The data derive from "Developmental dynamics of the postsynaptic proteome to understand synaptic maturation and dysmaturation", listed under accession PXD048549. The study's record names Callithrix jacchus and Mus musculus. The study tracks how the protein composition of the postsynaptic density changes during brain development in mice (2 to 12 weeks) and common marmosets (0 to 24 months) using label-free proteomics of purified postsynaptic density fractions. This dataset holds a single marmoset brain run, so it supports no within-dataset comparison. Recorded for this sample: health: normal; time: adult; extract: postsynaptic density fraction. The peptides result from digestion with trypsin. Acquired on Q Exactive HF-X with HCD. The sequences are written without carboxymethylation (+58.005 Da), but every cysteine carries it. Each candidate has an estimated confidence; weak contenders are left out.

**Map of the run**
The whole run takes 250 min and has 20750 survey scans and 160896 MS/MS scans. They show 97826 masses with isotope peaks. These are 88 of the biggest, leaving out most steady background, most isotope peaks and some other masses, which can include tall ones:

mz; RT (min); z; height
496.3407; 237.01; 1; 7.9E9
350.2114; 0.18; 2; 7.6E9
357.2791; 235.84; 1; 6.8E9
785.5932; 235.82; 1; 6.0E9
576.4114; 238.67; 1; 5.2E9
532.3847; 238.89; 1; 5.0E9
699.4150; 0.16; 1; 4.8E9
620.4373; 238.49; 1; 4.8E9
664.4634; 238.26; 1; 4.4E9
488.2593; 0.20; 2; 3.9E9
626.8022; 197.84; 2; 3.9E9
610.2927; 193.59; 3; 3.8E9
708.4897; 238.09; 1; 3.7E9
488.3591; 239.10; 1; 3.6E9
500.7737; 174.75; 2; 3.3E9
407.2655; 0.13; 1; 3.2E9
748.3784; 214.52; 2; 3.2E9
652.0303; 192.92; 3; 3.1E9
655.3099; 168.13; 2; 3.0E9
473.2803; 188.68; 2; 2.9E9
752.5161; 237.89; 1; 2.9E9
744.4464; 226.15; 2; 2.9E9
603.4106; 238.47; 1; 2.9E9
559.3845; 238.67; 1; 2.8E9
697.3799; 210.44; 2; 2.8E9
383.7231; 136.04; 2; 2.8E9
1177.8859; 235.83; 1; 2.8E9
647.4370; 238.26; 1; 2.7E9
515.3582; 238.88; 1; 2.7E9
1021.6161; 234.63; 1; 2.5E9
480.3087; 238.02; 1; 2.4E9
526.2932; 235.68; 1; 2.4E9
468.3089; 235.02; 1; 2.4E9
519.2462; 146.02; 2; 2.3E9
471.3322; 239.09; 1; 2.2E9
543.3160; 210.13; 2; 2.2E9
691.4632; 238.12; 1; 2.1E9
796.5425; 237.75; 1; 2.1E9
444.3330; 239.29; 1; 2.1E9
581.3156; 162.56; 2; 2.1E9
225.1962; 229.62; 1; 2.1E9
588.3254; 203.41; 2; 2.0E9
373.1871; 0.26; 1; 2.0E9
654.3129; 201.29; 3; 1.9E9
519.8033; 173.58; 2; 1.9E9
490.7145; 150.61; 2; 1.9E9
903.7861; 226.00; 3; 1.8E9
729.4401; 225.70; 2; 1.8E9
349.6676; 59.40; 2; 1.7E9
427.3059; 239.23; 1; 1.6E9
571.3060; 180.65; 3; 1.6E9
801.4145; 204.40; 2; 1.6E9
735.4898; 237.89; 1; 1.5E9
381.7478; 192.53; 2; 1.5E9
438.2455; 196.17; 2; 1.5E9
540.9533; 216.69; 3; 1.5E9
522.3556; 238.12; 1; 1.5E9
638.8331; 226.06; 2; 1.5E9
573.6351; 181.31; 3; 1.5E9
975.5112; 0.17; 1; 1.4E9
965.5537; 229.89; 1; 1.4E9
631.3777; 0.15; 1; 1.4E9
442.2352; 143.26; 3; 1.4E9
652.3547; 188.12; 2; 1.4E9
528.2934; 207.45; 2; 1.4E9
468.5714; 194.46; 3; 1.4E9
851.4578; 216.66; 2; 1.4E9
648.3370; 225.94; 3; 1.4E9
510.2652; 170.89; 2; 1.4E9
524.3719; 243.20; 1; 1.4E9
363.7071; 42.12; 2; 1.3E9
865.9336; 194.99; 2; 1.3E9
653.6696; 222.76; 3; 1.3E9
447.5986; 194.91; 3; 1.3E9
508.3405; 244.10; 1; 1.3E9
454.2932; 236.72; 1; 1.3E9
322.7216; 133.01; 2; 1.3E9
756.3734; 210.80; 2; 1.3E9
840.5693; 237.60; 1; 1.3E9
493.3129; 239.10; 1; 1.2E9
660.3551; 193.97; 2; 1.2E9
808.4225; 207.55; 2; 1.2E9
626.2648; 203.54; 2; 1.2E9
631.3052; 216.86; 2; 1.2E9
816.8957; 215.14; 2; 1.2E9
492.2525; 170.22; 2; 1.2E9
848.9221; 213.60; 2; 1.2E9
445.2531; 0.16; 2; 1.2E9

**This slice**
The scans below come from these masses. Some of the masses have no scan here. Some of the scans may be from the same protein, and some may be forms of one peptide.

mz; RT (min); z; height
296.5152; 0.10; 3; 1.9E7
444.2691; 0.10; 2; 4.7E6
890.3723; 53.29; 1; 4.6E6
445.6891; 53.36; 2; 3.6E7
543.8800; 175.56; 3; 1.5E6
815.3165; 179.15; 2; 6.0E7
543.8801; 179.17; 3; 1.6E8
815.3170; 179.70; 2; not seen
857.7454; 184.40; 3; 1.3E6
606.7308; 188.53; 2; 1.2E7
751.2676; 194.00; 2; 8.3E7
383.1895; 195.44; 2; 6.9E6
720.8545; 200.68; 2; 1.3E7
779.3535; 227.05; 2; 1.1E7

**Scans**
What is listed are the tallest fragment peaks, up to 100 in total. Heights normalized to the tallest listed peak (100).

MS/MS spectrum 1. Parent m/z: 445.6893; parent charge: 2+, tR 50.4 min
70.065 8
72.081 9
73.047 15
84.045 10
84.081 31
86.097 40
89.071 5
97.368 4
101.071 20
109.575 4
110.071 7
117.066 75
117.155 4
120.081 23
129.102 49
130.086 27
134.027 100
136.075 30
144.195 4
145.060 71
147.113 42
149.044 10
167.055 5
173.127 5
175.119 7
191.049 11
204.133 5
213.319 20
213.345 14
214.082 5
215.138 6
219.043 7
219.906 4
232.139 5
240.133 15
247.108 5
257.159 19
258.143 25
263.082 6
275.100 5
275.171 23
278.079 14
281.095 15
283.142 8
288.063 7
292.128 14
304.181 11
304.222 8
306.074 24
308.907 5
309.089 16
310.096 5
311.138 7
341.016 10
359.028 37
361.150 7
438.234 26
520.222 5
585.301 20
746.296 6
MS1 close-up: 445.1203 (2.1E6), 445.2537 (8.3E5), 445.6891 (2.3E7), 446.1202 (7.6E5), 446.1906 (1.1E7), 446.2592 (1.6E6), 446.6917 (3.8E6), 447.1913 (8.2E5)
Top candidate: SGCFYQK
Probability correct: 0.98
Matched peaks: Q-NH3 immonium (84.045); K-NH3 immonium (84.081); Q immonium (101.071); a2+ (117.066); F immonium (120.081); y1-H2O+ (129.102); y1-NH3+ (130.086); Y immonium (136.075); b2+ (145.060); y1+ (147.113); y2-H2O+ (257.159); y2-NH3+ (258.143); y2+ (275.171); a3+ (278.079); b3-H2O+ (288.063); b3+ (306.074); y3+ (438.234); y4+ (585.301)

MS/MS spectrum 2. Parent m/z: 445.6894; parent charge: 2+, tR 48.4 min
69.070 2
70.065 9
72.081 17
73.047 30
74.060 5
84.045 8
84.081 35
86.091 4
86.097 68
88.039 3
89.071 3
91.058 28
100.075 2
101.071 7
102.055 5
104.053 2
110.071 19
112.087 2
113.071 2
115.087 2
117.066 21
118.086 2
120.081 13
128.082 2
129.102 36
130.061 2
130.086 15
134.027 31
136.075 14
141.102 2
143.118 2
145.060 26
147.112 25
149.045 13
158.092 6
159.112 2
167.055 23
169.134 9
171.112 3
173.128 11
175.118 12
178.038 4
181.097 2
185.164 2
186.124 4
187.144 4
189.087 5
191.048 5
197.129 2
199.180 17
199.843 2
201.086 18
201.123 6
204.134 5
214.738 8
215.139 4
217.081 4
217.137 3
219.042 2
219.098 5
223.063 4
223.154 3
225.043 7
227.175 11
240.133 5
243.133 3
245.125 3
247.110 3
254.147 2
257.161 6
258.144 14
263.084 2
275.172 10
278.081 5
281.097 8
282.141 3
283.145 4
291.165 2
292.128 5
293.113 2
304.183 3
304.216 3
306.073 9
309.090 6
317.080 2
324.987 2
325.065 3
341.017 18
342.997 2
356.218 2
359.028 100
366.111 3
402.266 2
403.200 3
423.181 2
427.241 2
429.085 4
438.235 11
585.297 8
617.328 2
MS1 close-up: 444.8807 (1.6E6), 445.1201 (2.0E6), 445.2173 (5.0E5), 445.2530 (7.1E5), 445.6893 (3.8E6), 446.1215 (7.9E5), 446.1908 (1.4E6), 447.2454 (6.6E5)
Same precursor as scan 1, but 2 min earlier. Shared peaks include that scan's b2+, b3+, y1+, y2+, y3+ and y4+.
Top candidate: SGCFYQK
Probability correct: 0.99
Matched peaks: Q-NH3 immonium (84.045); K-NH3 immonium (84.081); Q immonium (101.071); a2+ (117.066); F immonium (120.081); y1-H2O+ (129.102); y1-NH3+ (130.086); Y immonium (136.075); b2+ (145.060); y1+ (147.112); y2-H2O+ (257.161); y2-NH3+ (258.144); y2+ (275.172); a3+ (278.081); b3+ (306.073); y3+ (438.235); y4+ (585.297)

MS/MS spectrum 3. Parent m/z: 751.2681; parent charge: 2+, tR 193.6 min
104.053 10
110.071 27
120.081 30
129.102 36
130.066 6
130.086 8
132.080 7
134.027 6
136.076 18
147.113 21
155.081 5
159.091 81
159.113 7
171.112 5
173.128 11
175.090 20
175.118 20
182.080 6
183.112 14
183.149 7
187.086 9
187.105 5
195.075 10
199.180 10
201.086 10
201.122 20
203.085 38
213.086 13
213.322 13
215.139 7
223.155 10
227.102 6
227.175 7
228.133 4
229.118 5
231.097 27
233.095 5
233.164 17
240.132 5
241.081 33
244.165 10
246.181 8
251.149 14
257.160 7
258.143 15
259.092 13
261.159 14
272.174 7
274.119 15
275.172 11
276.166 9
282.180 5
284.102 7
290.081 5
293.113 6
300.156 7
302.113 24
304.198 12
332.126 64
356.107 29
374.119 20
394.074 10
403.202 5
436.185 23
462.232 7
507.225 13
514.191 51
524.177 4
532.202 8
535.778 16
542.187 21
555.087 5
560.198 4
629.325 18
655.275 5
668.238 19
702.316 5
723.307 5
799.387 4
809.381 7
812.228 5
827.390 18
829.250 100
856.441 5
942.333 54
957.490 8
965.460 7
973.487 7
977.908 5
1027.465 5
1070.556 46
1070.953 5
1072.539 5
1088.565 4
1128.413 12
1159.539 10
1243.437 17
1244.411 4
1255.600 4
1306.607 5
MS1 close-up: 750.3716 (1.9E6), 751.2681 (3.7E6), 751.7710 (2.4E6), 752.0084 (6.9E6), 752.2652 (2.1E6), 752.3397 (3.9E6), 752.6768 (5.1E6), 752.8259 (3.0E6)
Top candidate: EEDWICCACQK
Probability correct: 0.99
Matched peaks: y1-H2O+ (129.102); y1-NH3+ (130.086); y1+ (147.113); W immonium (159.091); a2+ (231.097); b2-H2O+ (241.081); y2-H2O+ (257.160); y2-NH3+ (258.143); b2+ (259.092); y2+ (275.172); b3-H2O+ (356.107); b3+ (374.119); CCA internal (394.074); y3+ (436.185); y4+ (507.225); a4+ (532.202); b4-H2O+ (542.187); CCAC internal (555.087); b4+ (560.198); b5-H2O+ (655.275); y5+ (668.238); y6-NH3+ (812.228); y6+ (829.250); y7+ (942.333); y8+ (1128.413); y9+ (1243.437)

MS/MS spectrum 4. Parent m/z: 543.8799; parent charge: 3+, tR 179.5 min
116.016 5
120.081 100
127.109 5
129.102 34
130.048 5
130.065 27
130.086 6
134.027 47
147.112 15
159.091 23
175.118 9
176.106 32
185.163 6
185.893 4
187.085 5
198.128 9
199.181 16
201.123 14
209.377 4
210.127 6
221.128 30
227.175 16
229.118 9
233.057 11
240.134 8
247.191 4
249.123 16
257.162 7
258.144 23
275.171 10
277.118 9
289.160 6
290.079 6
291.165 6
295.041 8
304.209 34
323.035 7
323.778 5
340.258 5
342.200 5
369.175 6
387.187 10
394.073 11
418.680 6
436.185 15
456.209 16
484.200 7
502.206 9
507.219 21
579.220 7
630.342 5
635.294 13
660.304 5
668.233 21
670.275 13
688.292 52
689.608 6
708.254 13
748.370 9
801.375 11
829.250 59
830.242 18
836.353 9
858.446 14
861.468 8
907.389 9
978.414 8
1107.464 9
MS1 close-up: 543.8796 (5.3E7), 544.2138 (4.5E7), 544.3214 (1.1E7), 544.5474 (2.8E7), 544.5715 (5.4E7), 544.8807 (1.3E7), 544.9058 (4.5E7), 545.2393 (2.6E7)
Against scan 3, this peptide measures about 128.10 Da heavier. Shared peaks include that scan's y1+, y2+, y3+, y4+, y5+ and y6+. Shifted by that mass: that scan's b2+ to 387.187 (b3+ here), b4+ to 688.292 (b5+ here).
Top candidate: KEEDWICCACQK
Probability correct: 0.99
Matched peaks: y1-H2O+ (129.102); y1-NH3+ (130.086); y1+ (147.112); W immonium (159.091); b2-H2O+ (240.134); y2-H2O+ (257.162); b2+ (258.144); y2+ (275.171); b3-H2O+ (369.175); b3+ (387.187); CCA internal (394.073); y3+ (436.185); b4-H2O+ (484.200); y4+ (507.219); y5+ (668.233); b5-H2O+ (670.275); b5+ (688.292); b6+ (801.375); y6+ (829.250)

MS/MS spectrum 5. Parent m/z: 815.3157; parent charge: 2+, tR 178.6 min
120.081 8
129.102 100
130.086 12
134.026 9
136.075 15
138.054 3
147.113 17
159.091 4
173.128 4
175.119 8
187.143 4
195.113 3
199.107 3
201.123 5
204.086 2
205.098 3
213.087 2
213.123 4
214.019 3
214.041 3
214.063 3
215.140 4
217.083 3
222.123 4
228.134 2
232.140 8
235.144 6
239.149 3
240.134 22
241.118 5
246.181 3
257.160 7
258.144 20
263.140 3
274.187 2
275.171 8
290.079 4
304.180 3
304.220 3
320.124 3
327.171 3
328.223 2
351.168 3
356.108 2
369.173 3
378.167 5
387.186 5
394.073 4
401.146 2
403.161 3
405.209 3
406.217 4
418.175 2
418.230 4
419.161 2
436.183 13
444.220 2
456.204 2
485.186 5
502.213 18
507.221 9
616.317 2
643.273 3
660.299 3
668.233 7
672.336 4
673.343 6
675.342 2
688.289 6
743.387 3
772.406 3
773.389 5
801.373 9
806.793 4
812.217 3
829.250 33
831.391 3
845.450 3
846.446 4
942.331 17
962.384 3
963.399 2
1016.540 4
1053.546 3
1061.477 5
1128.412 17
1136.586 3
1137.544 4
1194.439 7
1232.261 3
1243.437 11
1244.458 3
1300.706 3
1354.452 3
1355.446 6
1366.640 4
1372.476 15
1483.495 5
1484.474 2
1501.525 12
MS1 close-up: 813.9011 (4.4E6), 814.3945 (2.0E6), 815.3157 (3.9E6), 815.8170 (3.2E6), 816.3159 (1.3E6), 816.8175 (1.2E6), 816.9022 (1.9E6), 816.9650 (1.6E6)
Same neutral mass as scan 4, at another charge. Recurring here: scan 4's b5+, b6+, y1+, y2+, y3+, y4+, y5+ and y6+.
Top candidate: KEEDWICCACQK
Probability correct: 0.99
Matched peaks: y1-H2O+ (129.102); y1-NH3+ (130.086); y1+ (147.113); W immonium (159.091); b2-H2O+ (240.134); b2-NH3+ (241.118); y2-H2O+ (257.160); b2+ (258.144); y2+ (275.171); CQ internal (290.079); b3-H2O+ (369.173); b3+ (387.186); CCA internal (394.073); y3-H2O+ (418.175); y3-NH3+ (419.161); y3+ (436.183); b4-NH3+ (485.186); b4+ (502.213); y4+ (507.221); a5+ (660.299); y5+ (668.233); b5+ (688.289); b6+ (801.373); prec-NH3++ (806.793); y6-NH3+ (812.217); y6+ (829.250); y7+ (942.331); b7+ (962.384); y8+ (1128.412); b9+ (1194.439); y9+ (1243.437); y10-H2O+ (1354.452); b10+ (1355.446); y10+ (1372.476); b11+ (1483.495); y11+ (1501.525)

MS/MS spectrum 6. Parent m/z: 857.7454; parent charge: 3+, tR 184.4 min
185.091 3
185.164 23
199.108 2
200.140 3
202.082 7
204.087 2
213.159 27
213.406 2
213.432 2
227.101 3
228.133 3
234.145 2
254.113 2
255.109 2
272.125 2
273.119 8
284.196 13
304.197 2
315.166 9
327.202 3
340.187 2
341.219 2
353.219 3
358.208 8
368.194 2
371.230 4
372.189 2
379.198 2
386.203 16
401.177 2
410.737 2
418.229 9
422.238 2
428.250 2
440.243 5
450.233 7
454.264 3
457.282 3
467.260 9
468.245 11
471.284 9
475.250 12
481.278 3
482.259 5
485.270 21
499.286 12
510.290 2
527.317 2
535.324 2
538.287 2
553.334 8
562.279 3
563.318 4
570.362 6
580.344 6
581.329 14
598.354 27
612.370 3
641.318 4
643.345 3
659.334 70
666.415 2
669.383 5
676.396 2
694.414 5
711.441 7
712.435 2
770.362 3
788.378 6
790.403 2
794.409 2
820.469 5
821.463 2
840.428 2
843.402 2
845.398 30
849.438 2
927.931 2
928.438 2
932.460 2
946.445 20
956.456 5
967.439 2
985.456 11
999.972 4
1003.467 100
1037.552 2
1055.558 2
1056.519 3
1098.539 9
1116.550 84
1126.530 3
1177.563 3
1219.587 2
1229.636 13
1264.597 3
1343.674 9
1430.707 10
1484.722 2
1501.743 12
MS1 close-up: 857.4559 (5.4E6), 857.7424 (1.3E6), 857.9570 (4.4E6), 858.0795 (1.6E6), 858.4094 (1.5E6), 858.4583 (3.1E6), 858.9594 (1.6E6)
Top candidate: SPSSTLSGPDLAGHSSSATSTPEELR
Probability correct: 0.90
Matched peaks: b2+ (185.091); b3-H2O+ (254.113); b3+ (272.125); y5+ (643.345); y18++ (927.931); y18++ M+1 (928.438); y8+ (932.460); y19++ (956.456); y20++ (999.972); y21++ (1056.519); y22-NH3++ (1098.539); y11+ (1177.563); y12+ (1264.597)
Likely co-fragmented peptide: VIASNILGTGEPSGPSSK, 2+, precursor 857.46. Ions: b2+ (213.159); y2+ (234.145); b3+ (284.196); b4+ (371.230); y4+ (418.229); y5+ (475.250); b5+ (485.270); y6+ (562.279); b6+ (598.354); y7+ (659.334); b7+ (711.441); y8+ (788.378); y9+ (845.398); y10+ (946.445); y11+ (1003.467); y12+ (1116.550); y13+ (1229.636); y14+ (1343.674); y15+ (1430.707); y16+ (1501.743)

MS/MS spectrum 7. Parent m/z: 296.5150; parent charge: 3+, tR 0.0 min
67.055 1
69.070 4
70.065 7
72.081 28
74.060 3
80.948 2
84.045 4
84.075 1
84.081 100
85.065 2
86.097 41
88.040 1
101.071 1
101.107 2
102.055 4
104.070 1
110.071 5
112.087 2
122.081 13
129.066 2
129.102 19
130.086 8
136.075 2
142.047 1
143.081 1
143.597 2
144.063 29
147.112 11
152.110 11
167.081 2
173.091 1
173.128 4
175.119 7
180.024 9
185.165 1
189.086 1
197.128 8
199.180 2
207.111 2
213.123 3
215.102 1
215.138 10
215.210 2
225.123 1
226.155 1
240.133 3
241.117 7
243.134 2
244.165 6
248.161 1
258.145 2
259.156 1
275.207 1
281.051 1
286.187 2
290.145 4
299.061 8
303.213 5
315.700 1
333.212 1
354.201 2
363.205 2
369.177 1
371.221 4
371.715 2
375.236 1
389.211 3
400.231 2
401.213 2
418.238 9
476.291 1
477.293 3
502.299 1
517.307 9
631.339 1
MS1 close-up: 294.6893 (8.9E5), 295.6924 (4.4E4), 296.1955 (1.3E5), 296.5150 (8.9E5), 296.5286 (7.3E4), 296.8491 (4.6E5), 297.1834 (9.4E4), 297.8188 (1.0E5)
Top candidate: KEIVDRK
Probability correct: 0.99
Matched peaks: V immonium (72.081); y1++ (74.060); E-H2O immonium (84.045); K-NH3 immonium (84.081); L/I immonium (86.097); D immonium (88.040); a1+ (101.107); E immonium (102.055); R-NH3 immonium (112.087); y1-H2O+ (129.102); y1-NH3+ (130.086); y2-NH3++ (143.597); y1+ (147.112); y2++ (152.110); b2-H2O+ (240.133); b2-NH3+ (241.117); b2+ (258.145); y4++ (259.156); y2-NH3+ (286.187); y2+ (303.213); y5++ (315.700); b3-NH3+ (354.201); y3-H2O+ (400.231); y3-NH3+ (401.213); y3+ (418.238); y4+ (517.307)

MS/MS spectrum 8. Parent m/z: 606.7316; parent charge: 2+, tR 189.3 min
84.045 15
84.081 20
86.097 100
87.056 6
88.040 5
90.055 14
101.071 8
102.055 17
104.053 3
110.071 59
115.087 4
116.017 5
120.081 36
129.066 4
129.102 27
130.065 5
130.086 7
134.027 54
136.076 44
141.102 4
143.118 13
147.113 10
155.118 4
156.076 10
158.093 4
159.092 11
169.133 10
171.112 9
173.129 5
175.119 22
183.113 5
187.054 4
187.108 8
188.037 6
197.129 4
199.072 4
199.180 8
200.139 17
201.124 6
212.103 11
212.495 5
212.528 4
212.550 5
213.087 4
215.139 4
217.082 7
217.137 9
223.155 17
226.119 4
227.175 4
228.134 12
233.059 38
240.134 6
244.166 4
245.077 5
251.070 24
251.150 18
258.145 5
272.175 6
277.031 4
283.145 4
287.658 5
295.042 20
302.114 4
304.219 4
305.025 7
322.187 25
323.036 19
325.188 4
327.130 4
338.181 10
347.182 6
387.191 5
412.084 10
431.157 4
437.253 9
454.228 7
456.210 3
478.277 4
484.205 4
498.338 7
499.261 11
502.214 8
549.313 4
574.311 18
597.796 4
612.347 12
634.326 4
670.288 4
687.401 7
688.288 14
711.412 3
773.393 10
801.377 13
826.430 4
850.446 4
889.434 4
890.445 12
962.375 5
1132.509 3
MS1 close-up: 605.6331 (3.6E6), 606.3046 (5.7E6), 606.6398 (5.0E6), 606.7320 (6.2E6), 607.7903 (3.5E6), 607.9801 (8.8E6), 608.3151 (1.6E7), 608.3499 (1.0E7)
Compared with scan 5, the neutral mass is about 417.17 Da lighter. The peaks in common include that scan's b2+, b3+, b4+, b5+ and b6+. Moved by the same mass: that scan's y4+ to 90.055 (y1+ here), y5+ to 251.070 (y2+ here), y6+ to 412.084 (y3+ here).
Top candidate: KEEDWICCA
Probability correct: 0.90
Matched peaks: E-H2O immonium (84.045); K-NH3 immonium (84.081); L/I immonium (86.097); D immonium (88.040); y1+ (90.055); E immonium (102.055); W immonium (159.092); y2-H2O+ (233.059); b2-H2O+ (240.134); y2+ (251.070); b2+ (258.145); b3+ (387.191); y3+ (412.084); EDW internal (431.157); b4-H2O+ (484.205); b4+ (502.214); b5-H2O+ (670.288); b5+ (688.288); b6+ (801.377)

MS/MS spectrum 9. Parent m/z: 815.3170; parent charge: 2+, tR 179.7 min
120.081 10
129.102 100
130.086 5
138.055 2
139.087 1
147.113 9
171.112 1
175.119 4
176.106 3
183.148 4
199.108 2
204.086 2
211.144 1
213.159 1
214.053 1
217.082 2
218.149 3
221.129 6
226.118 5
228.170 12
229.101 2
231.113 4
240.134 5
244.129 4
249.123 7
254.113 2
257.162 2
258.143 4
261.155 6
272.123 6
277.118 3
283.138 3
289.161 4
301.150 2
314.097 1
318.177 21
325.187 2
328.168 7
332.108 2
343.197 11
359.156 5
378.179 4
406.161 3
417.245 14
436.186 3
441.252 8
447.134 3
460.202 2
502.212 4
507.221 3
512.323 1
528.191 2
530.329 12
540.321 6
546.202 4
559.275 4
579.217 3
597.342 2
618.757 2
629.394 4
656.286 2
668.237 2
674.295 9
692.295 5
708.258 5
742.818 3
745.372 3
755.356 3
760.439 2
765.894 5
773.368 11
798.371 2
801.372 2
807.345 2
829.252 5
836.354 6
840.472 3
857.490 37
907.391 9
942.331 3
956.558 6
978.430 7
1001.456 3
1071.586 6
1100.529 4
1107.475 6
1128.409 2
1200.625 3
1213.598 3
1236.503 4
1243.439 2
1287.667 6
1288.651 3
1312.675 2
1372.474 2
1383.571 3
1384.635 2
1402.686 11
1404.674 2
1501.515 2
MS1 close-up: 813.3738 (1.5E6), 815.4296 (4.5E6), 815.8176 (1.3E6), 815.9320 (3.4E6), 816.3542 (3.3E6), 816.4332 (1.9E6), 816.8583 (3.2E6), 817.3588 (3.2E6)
The same neutral mass as scan 4, at another charge and at about the same time. The peaks in common include scan 4's b2+, b6+, y1+, y3+, y4+, y5+ and y6+.
Top candidate: KEEDWICCACQK
Probability correct: 0.90
Matched peaks: y1-H2O+ (129.102); y1-NH3+ (130.086); y1+ (147.113); b2-H2O+ (240.134); y2-H2O+ (257.162); b2+ (258.143); y3+ (436.186); b4+ (502.212); y4+ (507.221); y5+ (668.237); b6+ (801.372); y6+ (829.252); y7+ (942.331); y8+ (1128.409); y9+ (1243.439); y10+ (1372.474); y11+ (1501.515)
Likely co-fragmented peptide: VKDSEDVPMVLVGNK, 2+, precursor 815.43. Ions: b2+ (228.170); y2+ (261.155); y3+ (318.177); b3+ (343.197); y4+ (417.245); y5+ (530.329); y6+ (629.394); b6+ (674.295); y7+ (760.439); b7+ (773.368); y8+ (857.490); y9+ (956.558); b9+ (1001.456); y10+ (1071.586); b10+ (1100.529); y11+ (1200.625); b12+ (1312.675); y13+ (1402.686)

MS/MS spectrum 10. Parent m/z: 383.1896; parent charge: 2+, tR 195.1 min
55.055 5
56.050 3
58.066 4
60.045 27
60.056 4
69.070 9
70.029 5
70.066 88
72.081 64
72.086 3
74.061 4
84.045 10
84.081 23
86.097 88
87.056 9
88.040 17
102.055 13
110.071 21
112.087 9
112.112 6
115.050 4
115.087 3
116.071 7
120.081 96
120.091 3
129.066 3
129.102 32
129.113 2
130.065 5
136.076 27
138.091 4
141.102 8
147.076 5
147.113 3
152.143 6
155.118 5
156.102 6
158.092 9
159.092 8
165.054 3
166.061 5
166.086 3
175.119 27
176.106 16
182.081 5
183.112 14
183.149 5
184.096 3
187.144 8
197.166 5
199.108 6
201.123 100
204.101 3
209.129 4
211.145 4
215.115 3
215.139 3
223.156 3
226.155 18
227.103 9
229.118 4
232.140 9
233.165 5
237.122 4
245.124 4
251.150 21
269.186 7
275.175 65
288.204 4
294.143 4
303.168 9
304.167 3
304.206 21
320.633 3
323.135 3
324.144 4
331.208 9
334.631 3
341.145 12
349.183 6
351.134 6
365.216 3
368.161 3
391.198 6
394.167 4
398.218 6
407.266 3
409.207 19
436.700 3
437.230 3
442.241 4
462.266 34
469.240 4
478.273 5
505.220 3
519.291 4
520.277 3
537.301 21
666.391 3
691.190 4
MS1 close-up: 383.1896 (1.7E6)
Top candidate: unidentified

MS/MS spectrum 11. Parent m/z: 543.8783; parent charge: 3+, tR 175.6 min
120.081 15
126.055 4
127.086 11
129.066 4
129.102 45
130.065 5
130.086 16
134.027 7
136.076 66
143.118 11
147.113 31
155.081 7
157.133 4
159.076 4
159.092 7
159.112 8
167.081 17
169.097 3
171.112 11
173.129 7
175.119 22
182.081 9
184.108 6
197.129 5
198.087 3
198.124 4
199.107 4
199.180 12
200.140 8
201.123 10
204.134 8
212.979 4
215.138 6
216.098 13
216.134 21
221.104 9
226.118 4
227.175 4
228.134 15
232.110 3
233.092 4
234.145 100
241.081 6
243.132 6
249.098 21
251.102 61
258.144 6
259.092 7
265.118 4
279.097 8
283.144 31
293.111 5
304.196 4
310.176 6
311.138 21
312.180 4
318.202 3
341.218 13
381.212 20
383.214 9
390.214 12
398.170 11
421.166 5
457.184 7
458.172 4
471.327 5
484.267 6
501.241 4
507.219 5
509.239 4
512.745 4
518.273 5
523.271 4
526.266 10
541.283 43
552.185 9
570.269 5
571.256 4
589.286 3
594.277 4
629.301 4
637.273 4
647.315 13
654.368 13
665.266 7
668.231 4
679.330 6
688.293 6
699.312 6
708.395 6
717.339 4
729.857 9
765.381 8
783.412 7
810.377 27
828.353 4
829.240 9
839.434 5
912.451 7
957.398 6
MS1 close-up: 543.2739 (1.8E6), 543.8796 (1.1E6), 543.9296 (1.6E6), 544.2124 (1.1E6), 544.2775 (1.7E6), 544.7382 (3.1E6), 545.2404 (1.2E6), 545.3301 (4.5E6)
The same neutral mass as scan 5, at another charge, but 3 min earlier. Shared peaks include scan 5's b2+, b5+, y1+, y4+, y5+ and y6+.
Top candidate: KEEDWICCACQK
Probability correct: 0.90
Matched peaks: y1-H2O+ (129.102); y1-NH3+ (130.086); y1+ (147.113); W immonium (159.092); b2+ (258.144); y4+ (507.219); y5+ (668.231); b5+ (688.293); y6+ (829.240)

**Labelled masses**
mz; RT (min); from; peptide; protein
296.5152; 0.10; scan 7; KEIVDRK; MOBP
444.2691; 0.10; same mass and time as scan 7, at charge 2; KEIVDRK; MOBP
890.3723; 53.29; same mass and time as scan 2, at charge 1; SGCFYQK; MOBP
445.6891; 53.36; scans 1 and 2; SGCFYQK; MOBP
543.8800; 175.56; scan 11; KEEDWICCACQK; MOBP
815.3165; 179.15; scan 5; KEEDWICCACQK; MOBP
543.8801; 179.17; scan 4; KEEDWICCACQK; MOBP
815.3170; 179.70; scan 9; KEEDWICCACQK; MOBP
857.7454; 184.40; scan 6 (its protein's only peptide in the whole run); SPSSTLSGPDLAGHSSSATSTPEELR; Prr36 (rests on one peptide)
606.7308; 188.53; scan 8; KEEDWICCA; MOBP
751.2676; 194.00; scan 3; EEDWICCACQK; MOBP
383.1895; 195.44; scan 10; unassigned; -
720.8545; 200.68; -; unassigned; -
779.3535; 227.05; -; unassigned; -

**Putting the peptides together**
- Scans 1, 2, 3, 4, 5, 7, 8, 9 and 11: 5 peptides of Myelin-associated oligodendrocyte basic protein (MOBP, F6T0D9). These scans cover residues 37-43 and 49-67 of its 81 residues.